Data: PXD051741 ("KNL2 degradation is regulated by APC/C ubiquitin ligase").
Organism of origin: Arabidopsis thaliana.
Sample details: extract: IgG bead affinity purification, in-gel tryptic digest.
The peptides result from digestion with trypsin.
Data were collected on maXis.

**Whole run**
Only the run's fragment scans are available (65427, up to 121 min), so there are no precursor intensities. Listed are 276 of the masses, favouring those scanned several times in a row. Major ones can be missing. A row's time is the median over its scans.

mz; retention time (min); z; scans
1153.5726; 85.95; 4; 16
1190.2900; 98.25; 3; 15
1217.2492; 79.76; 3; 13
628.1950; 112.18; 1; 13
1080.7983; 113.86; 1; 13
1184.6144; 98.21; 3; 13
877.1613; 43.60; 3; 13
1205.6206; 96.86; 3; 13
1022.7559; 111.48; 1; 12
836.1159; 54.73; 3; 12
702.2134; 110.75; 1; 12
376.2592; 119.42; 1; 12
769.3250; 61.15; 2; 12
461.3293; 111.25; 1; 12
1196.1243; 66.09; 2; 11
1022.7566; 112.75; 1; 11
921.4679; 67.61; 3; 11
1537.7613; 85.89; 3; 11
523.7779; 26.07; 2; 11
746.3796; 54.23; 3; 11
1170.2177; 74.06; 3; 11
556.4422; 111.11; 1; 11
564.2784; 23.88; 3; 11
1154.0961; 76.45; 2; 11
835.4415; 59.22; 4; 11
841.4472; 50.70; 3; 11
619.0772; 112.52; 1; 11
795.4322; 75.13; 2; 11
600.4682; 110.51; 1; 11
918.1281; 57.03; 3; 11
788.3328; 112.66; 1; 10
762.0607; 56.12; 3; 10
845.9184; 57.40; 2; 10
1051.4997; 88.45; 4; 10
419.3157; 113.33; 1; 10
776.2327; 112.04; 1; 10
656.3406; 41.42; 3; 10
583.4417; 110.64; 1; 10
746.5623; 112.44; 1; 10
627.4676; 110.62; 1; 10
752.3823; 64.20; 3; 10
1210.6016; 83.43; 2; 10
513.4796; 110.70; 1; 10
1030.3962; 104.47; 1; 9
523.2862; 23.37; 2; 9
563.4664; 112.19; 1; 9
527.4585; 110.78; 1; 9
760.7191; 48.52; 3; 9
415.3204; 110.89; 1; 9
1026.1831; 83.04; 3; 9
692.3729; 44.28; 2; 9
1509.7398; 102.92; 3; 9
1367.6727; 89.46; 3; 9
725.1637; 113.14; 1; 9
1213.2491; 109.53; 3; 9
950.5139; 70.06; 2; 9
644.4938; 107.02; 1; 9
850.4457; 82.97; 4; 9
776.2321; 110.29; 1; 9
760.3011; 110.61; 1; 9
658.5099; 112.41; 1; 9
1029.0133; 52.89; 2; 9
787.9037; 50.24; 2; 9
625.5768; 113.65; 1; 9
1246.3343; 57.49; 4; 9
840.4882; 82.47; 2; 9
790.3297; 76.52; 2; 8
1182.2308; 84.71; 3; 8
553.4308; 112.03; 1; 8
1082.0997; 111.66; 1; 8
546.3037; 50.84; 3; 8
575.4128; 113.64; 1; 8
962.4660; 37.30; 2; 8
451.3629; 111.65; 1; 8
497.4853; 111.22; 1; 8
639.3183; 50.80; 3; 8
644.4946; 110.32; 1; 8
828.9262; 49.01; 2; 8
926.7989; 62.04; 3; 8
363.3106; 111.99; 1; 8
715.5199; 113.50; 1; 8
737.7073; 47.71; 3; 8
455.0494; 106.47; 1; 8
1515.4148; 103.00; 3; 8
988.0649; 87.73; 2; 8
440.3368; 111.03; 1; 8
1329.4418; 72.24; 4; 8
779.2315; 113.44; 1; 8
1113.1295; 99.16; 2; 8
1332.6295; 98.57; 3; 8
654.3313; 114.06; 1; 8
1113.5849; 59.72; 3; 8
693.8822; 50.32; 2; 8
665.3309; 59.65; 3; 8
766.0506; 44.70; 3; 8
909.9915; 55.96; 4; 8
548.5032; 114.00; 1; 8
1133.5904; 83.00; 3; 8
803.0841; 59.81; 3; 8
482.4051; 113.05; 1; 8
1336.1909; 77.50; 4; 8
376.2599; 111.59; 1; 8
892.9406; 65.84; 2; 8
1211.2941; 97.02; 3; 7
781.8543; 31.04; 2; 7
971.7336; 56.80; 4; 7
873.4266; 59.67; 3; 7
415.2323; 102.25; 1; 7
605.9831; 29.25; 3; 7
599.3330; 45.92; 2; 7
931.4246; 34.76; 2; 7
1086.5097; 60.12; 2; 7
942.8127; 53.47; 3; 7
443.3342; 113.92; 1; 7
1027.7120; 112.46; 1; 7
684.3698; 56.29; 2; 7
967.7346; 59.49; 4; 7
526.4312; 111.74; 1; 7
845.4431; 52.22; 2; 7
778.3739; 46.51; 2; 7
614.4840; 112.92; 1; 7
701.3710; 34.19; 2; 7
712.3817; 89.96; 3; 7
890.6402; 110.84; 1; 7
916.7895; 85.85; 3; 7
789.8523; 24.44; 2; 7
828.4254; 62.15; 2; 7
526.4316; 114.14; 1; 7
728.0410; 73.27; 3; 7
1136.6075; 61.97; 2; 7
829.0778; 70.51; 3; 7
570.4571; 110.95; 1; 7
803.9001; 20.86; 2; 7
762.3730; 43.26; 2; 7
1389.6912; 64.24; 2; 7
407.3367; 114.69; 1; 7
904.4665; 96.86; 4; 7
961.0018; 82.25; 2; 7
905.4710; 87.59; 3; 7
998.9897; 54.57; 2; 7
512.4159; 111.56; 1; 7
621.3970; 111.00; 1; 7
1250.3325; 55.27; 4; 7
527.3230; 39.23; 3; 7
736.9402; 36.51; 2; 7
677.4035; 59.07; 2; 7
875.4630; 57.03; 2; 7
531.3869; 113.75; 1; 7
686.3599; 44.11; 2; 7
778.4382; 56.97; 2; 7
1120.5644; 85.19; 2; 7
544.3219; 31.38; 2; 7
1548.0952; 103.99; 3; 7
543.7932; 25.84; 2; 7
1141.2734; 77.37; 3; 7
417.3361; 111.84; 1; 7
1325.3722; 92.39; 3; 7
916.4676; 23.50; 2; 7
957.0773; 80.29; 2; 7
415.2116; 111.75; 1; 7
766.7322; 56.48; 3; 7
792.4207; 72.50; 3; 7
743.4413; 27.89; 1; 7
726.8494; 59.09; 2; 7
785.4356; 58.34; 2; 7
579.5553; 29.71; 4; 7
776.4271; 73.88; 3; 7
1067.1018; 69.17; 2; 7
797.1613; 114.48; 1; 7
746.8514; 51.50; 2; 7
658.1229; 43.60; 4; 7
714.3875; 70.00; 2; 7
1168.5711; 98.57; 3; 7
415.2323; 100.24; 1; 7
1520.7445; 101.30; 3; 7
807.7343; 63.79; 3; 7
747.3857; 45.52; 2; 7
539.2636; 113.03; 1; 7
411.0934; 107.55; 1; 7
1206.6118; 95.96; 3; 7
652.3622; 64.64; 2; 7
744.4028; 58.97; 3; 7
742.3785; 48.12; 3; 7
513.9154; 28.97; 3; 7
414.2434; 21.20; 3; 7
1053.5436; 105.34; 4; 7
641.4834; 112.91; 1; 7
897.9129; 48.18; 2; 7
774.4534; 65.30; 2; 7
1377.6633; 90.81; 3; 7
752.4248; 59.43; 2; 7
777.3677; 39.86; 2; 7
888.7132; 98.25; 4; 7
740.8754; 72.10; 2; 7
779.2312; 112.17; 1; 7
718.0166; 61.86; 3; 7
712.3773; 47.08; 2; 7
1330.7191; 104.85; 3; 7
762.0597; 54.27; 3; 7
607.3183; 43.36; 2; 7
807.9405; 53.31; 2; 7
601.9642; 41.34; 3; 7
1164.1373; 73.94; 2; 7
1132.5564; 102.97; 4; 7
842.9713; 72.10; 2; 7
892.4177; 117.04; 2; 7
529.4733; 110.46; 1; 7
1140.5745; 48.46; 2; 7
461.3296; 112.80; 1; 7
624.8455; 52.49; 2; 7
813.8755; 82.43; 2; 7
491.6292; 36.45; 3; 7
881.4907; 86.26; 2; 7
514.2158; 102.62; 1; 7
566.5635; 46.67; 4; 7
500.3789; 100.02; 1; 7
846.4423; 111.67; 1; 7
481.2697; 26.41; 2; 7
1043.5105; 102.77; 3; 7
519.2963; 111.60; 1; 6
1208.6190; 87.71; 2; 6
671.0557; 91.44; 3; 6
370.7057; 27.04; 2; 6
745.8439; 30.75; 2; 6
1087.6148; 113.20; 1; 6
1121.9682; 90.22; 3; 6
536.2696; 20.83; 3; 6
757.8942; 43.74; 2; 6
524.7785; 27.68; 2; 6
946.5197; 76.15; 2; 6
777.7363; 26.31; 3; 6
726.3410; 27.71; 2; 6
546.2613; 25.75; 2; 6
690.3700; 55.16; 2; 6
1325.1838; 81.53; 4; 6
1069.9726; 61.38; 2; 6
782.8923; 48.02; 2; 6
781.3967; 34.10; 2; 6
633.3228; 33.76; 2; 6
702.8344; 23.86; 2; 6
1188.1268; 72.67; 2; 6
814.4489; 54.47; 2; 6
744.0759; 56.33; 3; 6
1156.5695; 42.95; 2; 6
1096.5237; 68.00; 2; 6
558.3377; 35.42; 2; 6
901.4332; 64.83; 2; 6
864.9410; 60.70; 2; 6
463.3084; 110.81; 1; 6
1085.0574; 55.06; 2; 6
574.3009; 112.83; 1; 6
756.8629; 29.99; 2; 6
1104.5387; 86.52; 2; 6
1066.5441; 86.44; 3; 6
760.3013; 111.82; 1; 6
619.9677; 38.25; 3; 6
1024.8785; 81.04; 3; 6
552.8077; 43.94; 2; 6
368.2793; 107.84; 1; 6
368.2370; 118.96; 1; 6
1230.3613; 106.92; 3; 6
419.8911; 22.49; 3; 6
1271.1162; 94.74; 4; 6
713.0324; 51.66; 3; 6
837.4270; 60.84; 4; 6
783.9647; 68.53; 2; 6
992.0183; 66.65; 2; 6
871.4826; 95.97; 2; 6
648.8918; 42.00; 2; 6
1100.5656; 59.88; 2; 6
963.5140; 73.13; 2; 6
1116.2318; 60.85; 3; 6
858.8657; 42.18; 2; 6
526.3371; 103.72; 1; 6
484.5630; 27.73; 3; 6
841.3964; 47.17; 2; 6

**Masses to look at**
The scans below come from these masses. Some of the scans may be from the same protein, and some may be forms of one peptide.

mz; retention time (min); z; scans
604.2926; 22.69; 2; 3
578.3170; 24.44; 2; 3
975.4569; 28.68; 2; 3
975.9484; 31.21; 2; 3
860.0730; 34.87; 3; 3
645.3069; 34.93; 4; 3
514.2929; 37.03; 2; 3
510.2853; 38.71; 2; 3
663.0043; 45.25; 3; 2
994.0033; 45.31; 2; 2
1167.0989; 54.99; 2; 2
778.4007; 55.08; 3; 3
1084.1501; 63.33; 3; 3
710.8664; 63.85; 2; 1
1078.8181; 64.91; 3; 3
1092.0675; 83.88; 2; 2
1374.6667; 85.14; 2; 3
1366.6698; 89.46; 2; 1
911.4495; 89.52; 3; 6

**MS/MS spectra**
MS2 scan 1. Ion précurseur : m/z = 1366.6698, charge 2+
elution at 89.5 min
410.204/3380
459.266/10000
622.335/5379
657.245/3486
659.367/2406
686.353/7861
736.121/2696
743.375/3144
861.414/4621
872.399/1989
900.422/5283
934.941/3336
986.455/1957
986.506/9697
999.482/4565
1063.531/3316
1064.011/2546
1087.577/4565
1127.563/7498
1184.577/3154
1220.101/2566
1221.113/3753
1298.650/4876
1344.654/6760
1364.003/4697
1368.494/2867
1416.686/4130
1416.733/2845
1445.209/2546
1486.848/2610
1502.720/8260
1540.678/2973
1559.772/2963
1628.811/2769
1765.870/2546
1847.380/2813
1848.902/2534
Ranking:
* TMVLETADLLTEVTESVDYYVQGR, 90%
Fragment assignments: 459.27 = y4; 622.34 = y5; 861.41 = b8; 900.42 = y7; 999.48 = y8; 1087.58 = b10; 1416.73 = b13; 1628.81 = b15-H2O

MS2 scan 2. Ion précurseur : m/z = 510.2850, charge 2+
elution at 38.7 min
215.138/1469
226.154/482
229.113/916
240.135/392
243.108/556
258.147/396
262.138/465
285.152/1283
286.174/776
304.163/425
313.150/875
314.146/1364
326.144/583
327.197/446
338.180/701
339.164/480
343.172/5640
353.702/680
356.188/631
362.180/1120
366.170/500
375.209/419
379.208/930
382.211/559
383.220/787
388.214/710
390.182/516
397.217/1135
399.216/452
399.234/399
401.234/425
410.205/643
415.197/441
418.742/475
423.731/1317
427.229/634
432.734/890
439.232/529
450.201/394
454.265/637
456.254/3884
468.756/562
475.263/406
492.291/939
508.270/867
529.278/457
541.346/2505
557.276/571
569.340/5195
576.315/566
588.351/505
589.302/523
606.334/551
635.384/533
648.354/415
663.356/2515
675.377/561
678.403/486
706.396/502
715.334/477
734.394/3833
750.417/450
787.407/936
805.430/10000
Ranking:
* TIAAGNLFGR, 99%
Fragment assignments: 215.14 = b2; 243.11 = int. AGN; 285.15 = int. GNL; 286.17 = b3; 314.15 = int. AAGN; 362.18 = y3-NH3; 379.21 = y3; 475.26 = y4-NH3; 492.29 = y4; 589.30 = y5-NH3; 606.33 = y5; 663.36 = y6; 734.39 = y7; 805.43 = y8

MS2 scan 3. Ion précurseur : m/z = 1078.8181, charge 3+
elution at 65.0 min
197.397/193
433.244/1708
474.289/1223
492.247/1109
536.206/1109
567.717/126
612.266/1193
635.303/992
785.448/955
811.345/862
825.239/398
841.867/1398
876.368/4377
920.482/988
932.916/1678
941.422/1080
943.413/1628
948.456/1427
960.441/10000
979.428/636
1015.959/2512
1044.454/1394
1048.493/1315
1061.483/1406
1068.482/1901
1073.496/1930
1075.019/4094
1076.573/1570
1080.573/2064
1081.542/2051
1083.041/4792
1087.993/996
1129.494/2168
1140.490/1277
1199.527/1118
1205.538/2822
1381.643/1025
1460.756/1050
Ranking:
* MTSDTFQDTIGNEELSLFGSTPNNSDSAQK, 60%
Fragment assignments: 433.24 = y4; 536.21 = b5; 635.30 = y6; 943.41 = y9-NH3; 960.44 = y9; 1044.45 = y10-NH3; 1061.48 = y10; 1140.49 = b10; 1205.54 = y12

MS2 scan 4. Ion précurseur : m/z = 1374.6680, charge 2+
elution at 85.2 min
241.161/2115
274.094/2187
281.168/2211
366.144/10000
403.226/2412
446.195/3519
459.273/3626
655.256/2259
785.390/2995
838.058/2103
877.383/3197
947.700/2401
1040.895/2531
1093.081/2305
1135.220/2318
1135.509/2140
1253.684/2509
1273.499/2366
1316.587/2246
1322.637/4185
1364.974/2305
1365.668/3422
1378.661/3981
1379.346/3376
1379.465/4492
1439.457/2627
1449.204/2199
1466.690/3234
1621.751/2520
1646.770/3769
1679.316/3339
Ranking:
* TM(+15.99)VLETADLLTEVTESVDYYVQGR, 60%
Fragment assignments: 459.27 = y4; 785.39 = y6; 877.38 = b8; 1316.59 = y11; 1365.67 = prec-H2O++

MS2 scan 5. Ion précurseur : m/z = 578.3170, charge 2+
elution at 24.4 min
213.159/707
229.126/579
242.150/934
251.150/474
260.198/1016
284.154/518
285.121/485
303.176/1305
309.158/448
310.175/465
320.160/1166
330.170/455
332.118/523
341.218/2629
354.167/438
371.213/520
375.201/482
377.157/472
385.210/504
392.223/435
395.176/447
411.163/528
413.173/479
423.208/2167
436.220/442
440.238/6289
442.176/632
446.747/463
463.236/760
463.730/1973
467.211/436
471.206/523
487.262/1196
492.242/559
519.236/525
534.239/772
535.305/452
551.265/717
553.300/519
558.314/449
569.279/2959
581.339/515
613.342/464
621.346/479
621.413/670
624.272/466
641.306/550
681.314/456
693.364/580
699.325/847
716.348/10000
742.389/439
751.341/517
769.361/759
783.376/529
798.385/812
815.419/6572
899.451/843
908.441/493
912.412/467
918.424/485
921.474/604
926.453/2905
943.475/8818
Ranking:
* VIQVFEHGAR, 99%
Fragment assignments: 213.16 = b2; 229.13 = y2-NH3; 242.15 = int. IQ; 303.18 = y3; 341.22 = b3; 375.20 = int. QVF; 423.21 = y4-NH3; 440.24 = y4; 463.24 = y8-H2O++; 463.73 = y8-NH3++; 551.27 = y5-H2O; 569.28 = y5; 699.33 = y6-NH3; 716.35 = y6; 798.39 = y7-NH3; 815.42 = y7; 926.45 = y8-NH3; 943.48 = y8

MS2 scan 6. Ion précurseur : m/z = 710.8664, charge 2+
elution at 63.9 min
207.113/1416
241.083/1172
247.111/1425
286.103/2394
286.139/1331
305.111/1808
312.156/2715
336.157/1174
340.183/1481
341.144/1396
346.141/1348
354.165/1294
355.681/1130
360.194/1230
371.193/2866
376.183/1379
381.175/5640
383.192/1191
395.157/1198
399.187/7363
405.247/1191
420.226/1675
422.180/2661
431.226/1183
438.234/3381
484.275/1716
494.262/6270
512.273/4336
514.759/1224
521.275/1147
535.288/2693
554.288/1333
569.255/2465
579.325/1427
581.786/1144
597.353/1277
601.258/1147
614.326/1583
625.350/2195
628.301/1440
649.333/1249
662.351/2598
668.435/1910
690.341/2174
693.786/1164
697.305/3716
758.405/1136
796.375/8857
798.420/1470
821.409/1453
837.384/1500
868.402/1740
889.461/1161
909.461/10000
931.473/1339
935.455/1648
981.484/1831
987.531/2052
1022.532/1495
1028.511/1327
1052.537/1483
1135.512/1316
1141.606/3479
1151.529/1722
Ranking:
* (+26.02)-LGDSLLVQFSC(+57.02)R, 90%
Fragment assignments: 312.16 = b3; 371.19 = a4; 381.18 = b4-H2O; 399.19 = b4; 422.18 = y3; 484.28 = a5; 494.26 = b5-H2O; 512.27 = b5; 569.26 = y4; 625.35 = b6; 697.31 = y5; 796.38 = y6; 909.46 = y7; 1022.53 = y8

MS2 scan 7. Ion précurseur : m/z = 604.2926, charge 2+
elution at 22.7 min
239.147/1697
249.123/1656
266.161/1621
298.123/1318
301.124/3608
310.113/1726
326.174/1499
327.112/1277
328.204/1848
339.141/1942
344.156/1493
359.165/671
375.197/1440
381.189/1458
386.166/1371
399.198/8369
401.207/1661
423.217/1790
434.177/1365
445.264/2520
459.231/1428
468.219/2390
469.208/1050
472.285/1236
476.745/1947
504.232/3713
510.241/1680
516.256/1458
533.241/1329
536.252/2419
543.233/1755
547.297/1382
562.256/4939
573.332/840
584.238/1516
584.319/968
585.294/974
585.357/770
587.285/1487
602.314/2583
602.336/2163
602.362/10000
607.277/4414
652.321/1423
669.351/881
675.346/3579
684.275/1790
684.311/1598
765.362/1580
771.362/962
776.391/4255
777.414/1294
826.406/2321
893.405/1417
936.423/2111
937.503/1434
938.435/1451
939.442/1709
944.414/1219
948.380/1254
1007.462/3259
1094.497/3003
Ranking:
* ISAC(+57.02)TLYHDK, 99%
Fragment assignments: 381.19 = y3-H2O; 399.20 = y3; 504.23 = y8++; 533.24 = b5; 562.26 = y4; 675.35 = y5; 776.39 = y6; 936.42 = y7; 1007.46 = y8; 1094.50 = y9

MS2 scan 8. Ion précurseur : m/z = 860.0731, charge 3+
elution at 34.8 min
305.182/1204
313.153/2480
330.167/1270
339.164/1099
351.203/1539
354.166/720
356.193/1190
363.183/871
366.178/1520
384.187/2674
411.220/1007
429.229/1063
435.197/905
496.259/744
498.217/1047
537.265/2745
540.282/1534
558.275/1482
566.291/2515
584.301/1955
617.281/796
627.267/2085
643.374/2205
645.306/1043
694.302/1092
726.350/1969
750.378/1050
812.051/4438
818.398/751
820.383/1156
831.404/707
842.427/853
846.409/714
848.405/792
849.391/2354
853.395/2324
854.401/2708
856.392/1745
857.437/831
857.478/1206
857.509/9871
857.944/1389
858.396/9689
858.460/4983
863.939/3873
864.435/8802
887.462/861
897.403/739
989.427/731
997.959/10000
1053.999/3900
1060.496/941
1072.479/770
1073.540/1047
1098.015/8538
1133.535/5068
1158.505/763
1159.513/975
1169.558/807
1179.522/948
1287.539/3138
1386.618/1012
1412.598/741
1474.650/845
Ranking:
* SGPAASLPGLRDEDEDIEGEGHQAK, 60%
Fragment assignments: 313.15 = b4; 356.19 = a5; 366.18 = b5-H2O; 384.19 = b5; 540.28 = y5; 566.29 = b7-H2O; 584.30 = b7; 726.35 = y7; 812.05 = y23+++; 853.40 = b17-H2O++; 854.40 = prec-NH3+++; 989.43 = y18-NH3++; 997.96 = y18++; 1098.02 = y20++; 1133.54 = y21++

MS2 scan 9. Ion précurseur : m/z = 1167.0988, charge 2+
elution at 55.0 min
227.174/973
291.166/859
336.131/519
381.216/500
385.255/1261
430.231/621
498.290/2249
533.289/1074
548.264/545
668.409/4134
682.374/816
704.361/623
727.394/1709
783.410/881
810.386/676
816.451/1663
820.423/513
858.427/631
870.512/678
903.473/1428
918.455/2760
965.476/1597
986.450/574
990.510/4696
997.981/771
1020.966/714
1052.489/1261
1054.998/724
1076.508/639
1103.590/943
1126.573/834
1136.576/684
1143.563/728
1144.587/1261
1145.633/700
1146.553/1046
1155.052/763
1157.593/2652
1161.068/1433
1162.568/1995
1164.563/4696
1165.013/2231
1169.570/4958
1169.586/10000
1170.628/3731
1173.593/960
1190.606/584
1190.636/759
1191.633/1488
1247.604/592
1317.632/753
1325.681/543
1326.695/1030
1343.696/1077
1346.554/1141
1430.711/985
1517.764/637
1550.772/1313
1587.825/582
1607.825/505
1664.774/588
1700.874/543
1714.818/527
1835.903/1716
Ranking:
* LLVGDPSTC(+57.02)TVSISSPSVLEGSK, 99%
Fragment assignments: 227.17 = b2; 291.17 = y3; 498.29 = b5; 533.29 = y5; 682.37 = b7; 783.41 = b8; 816.45 = y8; 903.47 = y9; 918.46 = y18++; 990.51 = y10; 1103.59 = y11; 1143.56 = b11; 1173.59 = y12-NH3; 1190.64 = y12; 1325.68 = b13-H2O; 1343.70 = b13; 1430.71 = b14; 1517.76 = b15; 1550.77 = y15; 1835.90 = y18

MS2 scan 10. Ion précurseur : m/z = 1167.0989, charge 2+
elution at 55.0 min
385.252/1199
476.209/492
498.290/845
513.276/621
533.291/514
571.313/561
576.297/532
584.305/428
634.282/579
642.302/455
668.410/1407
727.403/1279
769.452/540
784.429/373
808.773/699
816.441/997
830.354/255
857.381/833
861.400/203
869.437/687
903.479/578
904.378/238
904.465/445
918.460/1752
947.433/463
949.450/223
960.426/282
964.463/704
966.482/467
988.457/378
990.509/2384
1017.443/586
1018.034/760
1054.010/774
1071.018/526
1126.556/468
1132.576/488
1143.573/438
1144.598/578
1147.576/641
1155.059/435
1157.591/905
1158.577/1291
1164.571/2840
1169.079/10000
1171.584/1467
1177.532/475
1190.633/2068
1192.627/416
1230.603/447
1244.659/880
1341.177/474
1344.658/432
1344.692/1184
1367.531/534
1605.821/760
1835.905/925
Same precursor as scan 9 and at about the same time. The peaks in common include scan 9's b11, y5, y8, y9, y10, y12, y18 and y18++.
Ranking:
* LLVGDPSTC(+57.02)TVSISSPSVLEGSK, 90%
Fragment assignments: 498.29 = b5; 533.29 = y5; 816.44 = y8; 861.40 = y17-NH3++; 903.48 = y9; 918.46 = y18++; 990.51 = y10; 1054.01 = y21++; 1143.57 = b11; 1158.58 = prec-NH3++; 1190.63 = y12; 1230.60 = b12; 1835.91 = y18

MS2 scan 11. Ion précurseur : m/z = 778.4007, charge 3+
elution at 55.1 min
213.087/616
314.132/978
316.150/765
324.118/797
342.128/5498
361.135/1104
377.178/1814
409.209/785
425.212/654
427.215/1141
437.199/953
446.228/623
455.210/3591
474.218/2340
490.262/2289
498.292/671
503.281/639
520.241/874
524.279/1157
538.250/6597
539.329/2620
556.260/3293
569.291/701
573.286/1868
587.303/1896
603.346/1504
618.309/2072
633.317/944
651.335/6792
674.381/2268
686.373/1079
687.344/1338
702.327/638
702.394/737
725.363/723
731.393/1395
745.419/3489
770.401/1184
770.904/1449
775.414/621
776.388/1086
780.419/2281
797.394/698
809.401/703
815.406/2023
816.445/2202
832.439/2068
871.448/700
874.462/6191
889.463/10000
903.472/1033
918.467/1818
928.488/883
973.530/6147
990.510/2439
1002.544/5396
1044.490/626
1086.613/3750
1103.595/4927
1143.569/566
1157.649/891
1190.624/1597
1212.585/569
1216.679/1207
Same neutral mass as scan 9, at another charge and at about the same time. The peaks in common include that scan's b5, b11, y8, y9, y10, y11 and y12.
Ranking:
* LLVGDPSTC(+57.02)TVSISSPSVLEGSK, 90%
Fragment assignments: 498.29 = b5; 587.30 = y12-NH3++; 816.45 = y8; 903.47 = y9; 990.51 = y10; 1103.60 = y11; 1143.57 = b11; 1190.62 = y12; 1212.59 = b12-H2O

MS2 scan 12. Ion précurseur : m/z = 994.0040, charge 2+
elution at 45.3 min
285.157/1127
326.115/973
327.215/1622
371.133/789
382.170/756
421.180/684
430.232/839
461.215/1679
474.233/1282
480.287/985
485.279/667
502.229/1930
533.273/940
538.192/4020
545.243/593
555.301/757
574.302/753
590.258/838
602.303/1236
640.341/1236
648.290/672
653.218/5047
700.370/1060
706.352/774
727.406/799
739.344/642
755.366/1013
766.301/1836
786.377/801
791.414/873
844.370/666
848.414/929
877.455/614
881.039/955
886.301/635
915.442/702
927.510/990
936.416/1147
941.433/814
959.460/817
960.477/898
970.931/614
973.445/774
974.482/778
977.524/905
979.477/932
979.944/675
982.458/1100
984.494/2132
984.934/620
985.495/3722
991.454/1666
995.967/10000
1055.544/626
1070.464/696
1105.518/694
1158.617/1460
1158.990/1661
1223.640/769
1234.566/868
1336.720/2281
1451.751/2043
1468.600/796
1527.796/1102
Ranking:
* QSIRPEMITEVELPGC(+57.02)K, 60%
Fragment assignments: 461.22 = y4; 485.28 = b4; 574.30 = y5; 877.46 = y15-H2O++; 985.50 = prec-NH3++

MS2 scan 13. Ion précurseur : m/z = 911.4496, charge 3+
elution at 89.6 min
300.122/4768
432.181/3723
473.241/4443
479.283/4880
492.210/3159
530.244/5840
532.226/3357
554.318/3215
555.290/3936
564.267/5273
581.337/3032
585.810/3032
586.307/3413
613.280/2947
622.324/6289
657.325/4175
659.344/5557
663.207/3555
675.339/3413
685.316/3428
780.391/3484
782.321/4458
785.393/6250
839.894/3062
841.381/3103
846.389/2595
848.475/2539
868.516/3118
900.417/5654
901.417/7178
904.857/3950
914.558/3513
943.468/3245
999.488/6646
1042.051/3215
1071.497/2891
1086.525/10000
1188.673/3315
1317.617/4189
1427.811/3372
The same neutral mass as scan 1, at another charge and at about the same time. Shared peaks include that scan's y5, y7 and y8.
Ranking:
* TMVLETADLLTEVTESVDYYVQGR, 90%
Fragment assignments: 473.24 = int. MVLE; 622.32 = y5; 657.33 = b6-H2O; 675.34 = b6; 785.39 = y6; 900.42 = y7; 999.49 = y8; 1071.50 = y19-NH3++; 1086.53 = y9

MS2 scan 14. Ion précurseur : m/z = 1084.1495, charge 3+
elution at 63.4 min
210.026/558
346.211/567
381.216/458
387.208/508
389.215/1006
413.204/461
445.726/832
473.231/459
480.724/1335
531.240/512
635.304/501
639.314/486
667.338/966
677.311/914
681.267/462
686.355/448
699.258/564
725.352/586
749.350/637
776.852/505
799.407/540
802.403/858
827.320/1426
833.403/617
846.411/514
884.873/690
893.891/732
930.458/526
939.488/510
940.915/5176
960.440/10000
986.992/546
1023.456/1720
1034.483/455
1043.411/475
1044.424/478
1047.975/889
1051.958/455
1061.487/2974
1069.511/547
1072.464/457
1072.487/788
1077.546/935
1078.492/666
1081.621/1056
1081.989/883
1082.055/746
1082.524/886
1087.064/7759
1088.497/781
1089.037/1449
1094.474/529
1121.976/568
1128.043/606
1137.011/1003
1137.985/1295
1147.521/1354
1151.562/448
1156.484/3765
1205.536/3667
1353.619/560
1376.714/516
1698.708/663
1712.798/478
Ranking:
* M(+15.99)TSDTFQDTIGNEELSLFGSTPNNSDSAQK, 90%
Fragment assignments: 346.21 = y3; 480.72 = y9++; 531.24 = y10++; 635.30 = y6; 681.27 = b6-H2O; 699.26 = b6; 749.35 = y7; 776.85 = y15++; 827.32 = b7; 833.40 = y16++; 960.44 = y9; 1043.41 = b9; 1047.98 = y20++; 1061.49 = y10; 1078.49 = prec-NH3+++; 1156.48 = b10; 1205.54 = y12; 1698.71 = b15

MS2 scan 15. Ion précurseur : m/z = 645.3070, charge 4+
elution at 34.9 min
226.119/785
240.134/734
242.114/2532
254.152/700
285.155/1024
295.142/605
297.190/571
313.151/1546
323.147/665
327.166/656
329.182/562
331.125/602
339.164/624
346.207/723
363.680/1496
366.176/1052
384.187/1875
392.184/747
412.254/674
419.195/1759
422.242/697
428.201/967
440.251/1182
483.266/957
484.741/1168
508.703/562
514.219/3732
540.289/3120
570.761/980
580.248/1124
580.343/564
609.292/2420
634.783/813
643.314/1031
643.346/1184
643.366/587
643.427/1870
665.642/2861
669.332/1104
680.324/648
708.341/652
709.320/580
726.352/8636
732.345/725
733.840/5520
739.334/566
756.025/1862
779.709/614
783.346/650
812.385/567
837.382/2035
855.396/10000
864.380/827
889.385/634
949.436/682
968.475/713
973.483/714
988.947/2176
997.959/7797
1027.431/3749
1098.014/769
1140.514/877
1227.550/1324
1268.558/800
Ranking:
* SGPAASLPGLRDEDEDIEGEGHQAK, 99%
Fragment assignments: 226.12 = int. GPA; 240.13 = int. PAA; 242.11 = b3; 285.16 = a4; 295.14 = b4-H2O; 313.15 = b4; 323.15 = int. GHQ; 327.17 = int. PAAS; 329.18 = y3-NH3; 346.21 = y3; 363.68 = y7++; 366.18 = b5-H2O; 384.19 = b5; 419.20 = y8-H2O++; 428.20 = y8++; 440.25 = int. PAASL; 483.27 = y4; 484.74 = y9++; 540.29 = y5; 609.29 = y23++++; 665.64 = y18+++; 669.33 = y6; 708.34 = y7-H2O; 709.32 = y7-NH3; 726.35 = y7; 732.35 = y20+++; 756.03 = y21+++; 779.71 = y22+++; 837.38 = y8-H2O; 855.40 = y8; 864.38 = y15++; 949.44 = y17++; 968.48 = y9; 988.95 = y18-H2O++; 997.96 = y18++; 1098.01 = y20++

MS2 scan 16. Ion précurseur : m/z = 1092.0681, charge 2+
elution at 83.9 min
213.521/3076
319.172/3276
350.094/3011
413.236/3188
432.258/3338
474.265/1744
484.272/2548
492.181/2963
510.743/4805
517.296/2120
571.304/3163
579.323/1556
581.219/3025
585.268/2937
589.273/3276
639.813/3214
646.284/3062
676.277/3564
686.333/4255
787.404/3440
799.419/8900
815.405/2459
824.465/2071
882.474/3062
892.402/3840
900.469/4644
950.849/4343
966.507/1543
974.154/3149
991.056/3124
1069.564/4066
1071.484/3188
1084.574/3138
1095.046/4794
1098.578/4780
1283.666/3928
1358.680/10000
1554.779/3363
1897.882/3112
Ranking:
* (+42.01)-ASVLASDITSVGNSLFFLGSR, 40%
Fragment assignments: 319.17 = y3; 413.24 = b4; 432.26 = y4; 484.27 = b5; 571.30 = b6; 579.32 = y5; 686.33 = b7; 799.42 = b8; 900.47 = b9; 1283.67 = y12

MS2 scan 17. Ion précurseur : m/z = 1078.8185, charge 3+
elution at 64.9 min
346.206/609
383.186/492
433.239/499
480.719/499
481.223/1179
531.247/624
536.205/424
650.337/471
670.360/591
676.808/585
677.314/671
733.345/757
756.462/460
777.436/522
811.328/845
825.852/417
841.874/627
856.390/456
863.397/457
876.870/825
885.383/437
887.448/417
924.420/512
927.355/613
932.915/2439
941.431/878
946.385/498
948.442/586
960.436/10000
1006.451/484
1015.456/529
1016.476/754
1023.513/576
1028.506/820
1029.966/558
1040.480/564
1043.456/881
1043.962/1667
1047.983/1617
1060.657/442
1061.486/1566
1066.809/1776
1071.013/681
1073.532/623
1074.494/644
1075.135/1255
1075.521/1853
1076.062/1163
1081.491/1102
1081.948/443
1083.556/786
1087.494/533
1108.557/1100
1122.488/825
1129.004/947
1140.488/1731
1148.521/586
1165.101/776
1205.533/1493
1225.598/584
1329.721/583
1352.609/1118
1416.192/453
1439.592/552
Against scan 14, this peptide measures about 15.99 Da lighter. Shared peaks include that scan's y3, y9, y9++, y10, y10++, y12 and y20++. Shifted by that mass: that scan's b7 to 811.33, b10 to 1140.49.
Ranking:
* MTSDTFQDTIGNEELSLFGSTPNNSDSAQK, 90%
Fragment assignments: 346.21 = y3; 433.24 = y4; 480.72 = y9++; 531.25 = y10++; 536.21 = b5; 676.81 = y13++; 677.31 = y13++ M+1; 733.35 = y14++; 811.33 = b7; 863.40 = y8; 960.44 = y9; 1047.98 = y20++; 1061.49 = y10; 1122.49 = b10-H2O; 1140.49 = b10; 1148.52 = y11; 1205.53 = y12; 1352.61 = y13

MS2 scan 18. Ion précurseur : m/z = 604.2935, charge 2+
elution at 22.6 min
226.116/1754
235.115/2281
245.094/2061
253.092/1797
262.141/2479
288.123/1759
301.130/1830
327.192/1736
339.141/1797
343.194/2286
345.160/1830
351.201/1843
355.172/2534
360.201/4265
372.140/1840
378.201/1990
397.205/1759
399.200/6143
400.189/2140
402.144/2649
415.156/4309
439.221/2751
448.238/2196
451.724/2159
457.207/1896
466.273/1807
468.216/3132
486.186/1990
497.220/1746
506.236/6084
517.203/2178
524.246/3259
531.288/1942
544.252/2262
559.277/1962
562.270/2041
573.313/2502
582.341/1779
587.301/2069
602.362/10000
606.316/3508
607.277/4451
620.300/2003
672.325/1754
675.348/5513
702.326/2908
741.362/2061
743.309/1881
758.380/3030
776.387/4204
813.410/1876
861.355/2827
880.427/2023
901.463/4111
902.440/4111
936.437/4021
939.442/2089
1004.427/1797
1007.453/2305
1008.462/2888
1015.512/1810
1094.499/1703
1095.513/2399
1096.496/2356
The same precursor as scan 7 and at about the same time. Shared peaks include that scan's y3, y4, y5, y6, y7, y8 and y9.
Ranking:
* ISAC(+57.02)TLYHDK, 99%
Fragment assignments: 262.14 = y2; 399.20 = y3; 544.25 = y4-H2O; 562.27 = y4; 675.35 = y5; 758.38 = y6-H2O; 776.39 = y6; 936.44 = y7; 1007.45 = y8; 1008.46 = y8 M+1; 1094.50 = y9

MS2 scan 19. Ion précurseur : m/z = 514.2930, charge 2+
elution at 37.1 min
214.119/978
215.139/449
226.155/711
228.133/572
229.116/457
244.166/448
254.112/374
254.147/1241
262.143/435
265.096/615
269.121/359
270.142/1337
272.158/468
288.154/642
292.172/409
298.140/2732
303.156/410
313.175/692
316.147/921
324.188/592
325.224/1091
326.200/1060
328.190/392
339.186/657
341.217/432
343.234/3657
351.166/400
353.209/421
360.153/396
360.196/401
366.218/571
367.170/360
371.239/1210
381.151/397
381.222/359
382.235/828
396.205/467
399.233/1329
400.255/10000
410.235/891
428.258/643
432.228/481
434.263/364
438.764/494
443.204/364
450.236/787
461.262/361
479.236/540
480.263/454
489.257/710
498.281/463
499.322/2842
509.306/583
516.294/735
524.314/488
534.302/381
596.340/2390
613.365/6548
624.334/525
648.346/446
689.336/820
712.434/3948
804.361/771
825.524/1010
Ranking:
* DSLVNVGPVK, 99%
Fragment assignments: 214.12 = int. VN; 254.15 = int. VGP; 288.15 = a3; 298.14 = b3-H2O; 316.15 = b3; 325.22 = y3-H2O; 343.23 = y3; 400.26 = y4; 499.32 = y5; 596.34 = y6-NH3; 613.37 = y6; 712.43 = y7; 825.52 = y8

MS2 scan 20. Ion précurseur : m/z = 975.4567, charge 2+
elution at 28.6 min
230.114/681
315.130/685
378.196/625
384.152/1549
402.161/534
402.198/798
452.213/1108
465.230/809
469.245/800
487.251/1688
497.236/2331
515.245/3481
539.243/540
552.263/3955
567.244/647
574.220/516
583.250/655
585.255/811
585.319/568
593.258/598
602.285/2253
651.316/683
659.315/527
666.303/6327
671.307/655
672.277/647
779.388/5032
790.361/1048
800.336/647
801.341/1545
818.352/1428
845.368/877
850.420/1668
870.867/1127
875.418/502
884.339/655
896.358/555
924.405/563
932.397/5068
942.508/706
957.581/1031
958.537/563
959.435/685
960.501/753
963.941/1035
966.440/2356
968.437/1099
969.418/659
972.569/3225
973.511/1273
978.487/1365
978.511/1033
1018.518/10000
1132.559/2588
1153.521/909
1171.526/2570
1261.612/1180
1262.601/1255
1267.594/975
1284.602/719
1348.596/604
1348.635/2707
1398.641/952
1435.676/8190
Ranking:
* AENSLSSENPAALNSSGSSK, 99%
Fragment assignments: 315.13 = b3; 378.20 = y4; 384.15 = b4-H2O; 402.16 = b4; 402.20 = int. NSLS; 465.23 = y5; 487.25 = a5; 497.24 = b5-H2O; 515.25 = b5; 552.26 = y6; 585.26 = b6-NH3; 602.29 = b6; 666.30 = y7; 671.31 = b7-H2O; 672.28 = b7-NH3; 779.39 = y8; 790.36 = a8; 800.34 = b8-H2O; 818.35 = b8; 850.42 = y9; 875.42 = y18++; 932.40 = b9; 966.44 = prec-H2O++; 1018.52 = y11; 1132.56 = y12; 1153.52 = b12-H2O; 1171.53 = b12; 1261.61 = y13; 1267.59 = b13-NH3; 1284.60 = b13; 1348.64 = y14; 1398.64 = b14; 1435.68 = y15

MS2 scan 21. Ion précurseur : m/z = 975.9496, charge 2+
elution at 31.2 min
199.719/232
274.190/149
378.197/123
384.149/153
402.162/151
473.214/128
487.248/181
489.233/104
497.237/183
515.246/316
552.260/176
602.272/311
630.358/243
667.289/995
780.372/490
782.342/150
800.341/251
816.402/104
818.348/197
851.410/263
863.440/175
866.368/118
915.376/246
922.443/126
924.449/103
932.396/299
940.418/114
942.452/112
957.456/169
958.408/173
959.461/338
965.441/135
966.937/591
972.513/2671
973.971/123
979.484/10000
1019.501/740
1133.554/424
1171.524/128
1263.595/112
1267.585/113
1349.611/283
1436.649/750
Compared with scan 20, the neutral mass is about 0.99 Da heavier. Recurring here: scan 20's b4, b5, b6, b8, b9, b12, y4 and y6. Moved by the same mass: scan 20's y7 to 667.29, y8 to 780.37, y9 to 851.41, y11 to 1019.50, y12 to 1133.55.
Ranking:
* AENSLSSENPAALN(+0.98)SSGSSK, 99%
Fragment assignments: 378.20 = y4; 384.15 = b4-H2O; 402.16 = b4; 487.25 = a5; 497.24 = b5-H2O; 515.25 = b5; 552.26 = y6; 602.27 = b6; 667.29 = y7; 780.37 = y8; 800.34 = b8-H2O; 818.35 = b8; 851.41 = y9; 915.38 = b9-NH3; 922.44 = y10; 932.40 = b9; 940.42 = y19++; 966.94 = prec-H2O++; 1019.50 = y11; 1133.55 = y12; 1171.52 = b12; 1267.59 = b13-NH3; 1349.61 = y14; 1436.65 = y15

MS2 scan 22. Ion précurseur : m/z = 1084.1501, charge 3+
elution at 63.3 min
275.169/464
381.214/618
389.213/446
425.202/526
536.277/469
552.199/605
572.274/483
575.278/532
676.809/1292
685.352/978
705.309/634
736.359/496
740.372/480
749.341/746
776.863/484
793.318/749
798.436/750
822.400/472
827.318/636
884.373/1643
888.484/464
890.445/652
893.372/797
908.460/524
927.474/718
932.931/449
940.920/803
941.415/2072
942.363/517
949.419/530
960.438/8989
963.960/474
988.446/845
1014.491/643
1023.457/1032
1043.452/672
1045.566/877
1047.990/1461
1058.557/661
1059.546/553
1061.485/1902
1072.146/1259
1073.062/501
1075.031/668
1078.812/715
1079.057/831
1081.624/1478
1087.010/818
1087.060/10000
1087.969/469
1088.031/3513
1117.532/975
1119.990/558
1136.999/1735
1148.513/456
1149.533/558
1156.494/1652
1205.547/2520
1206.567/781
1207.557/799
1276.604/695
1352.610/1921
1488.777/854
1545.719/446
The same precursor as scan 14 and at about the same time. Recurring here: scan 14's b7, b10, y7, y9, y10, y12, y15++ and y20++.
Ranking:
* M(+15.99)TSDTFQDTIGNEELSLFGSTPNNSDSAQK, 90%
Fragment assignments: 275.17 = y2; 552.20 = b5; 676.81 = y13++; 749.34 = y7; 776.86 = y15++; 827.32 = b7; 942.36 = b8; 960.44 = y9; 1047.99 = y20++; 1061.49 = y10; 1148.51 = y11; 1156.49 = b10; 1205.55 = y12; 1276.60 = y24++; 1352.61 = y13

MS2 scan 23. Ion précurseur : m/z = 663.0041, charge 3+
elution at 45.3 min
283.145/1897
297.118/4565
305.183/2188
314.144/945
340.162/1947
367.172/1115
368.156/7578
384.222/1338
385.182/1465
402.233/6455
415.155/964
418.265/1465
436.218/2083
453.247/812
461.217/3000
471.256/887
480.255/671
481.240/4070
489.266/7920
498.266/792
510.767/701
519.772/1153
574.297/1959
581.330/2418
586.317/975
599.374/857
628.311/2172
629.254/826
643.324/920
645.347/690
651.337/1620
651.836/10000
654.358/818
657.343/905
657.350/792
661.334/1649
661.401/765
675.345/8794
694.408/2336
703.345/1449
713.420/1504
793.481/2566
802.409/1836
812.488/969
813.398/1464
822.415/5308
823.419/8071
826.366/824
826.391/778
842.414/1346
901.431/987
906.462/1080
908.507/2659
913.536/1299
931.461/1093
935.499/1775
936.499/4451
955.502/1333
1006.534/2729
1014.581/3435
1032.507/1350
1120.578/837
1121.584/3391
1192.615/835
Ranking:
* QSIRPEMITEVELPGC(+57.02)K, 90%
Fragment assignments: 461.22 = y4; 519.77 = b9-H2O++; 574.30 = y5; 703.35 = y6; 802.41 = y7; 842.41 = b7; 931.46 = y8; 955.50 = b8; 1032.51 = y9

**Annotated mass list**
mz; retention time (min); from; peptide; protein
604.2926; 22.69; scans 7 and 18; ISAC(+57.02)TLYHDK; CPSF160
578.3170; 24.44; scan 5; VIQVFEHGAR; CPSF160
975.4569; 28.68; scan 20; AENSLSSENPAALNSSGSSK; CPSF160
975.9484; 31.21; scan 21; AENSLSSENPAALN(+0.98)SSGSSK; CPSF160
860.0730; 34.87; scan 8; SGPAASLPGLRDEDEDIEGEGHQAK (uncertain); CPSF160, if the peptide is right
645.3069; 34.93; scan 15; SGPAASLPGLRDEDEDIEGEGHQAK; CPSF160
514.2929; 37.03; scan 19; DSLVNVGPVK; CPSF160
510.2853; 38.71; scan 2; TIAAGNLFGR; CPSF160
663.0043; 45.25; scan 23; QSIRPEMITEVELPGC(+57.02)K; CPSF160
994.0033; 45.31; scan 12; QSIRPEMITEVELPGC(+57.02)K (uncertain); CPSF160, if the peptide is right
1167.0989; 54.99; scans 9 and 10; LLVGDPSTC(+57.02)TVSISSPSVLEGSK; CPSF160
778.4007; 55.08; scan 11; LLVGDPSTC(+57.02)TVSISSPSVLEGSK; CPSF160
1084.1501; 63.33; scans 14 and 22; M(+15.99)TSDTFQDTIGNEELSLFGSTPNNSDSAQK; CPSF160
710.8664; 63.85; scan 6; (+26.02)-LGDSLLVQFSC(+57.02)R; CPSF160
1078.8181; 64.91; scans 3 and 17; MTSDTFQDTIGNEELSLFGSTPNNSDSAQK; CPSF160
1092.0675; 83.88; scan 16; (+42.01)-ASVLASDITSVGNSLFFLGSR (only a guess); CPSF160, if the peptide is right
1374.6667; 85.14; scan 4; TM(+15.99)VLETADLLTEVTESVDYYVQGR (uncertain); CPSF160, if the peptide is right
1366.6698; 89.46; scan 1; TMVLETADLLTEVTESVDYYVQGR; CPSF160
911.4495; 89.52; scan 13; TMVLETADLLTEVTESVDYYVQGR; CPSF160

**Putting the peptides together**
- Scans 1, 2, 5, 6, 7, 9, 10, 11, 13, 14, 15, 17, 18, 19, 20, 21, 22 and 23: 11 peptides of Cleavage and polyadenylation specificity factor subunit 1 (CPSF160, Q9FGR0). These scans cover residues 432-468, 472-501, 509-518, 560-576, 615-648, 651-660, 710-732, 735-744 and 887-906 of its 1442 residues. Scans 3, 4, 8, 12 and 16 may belong here too.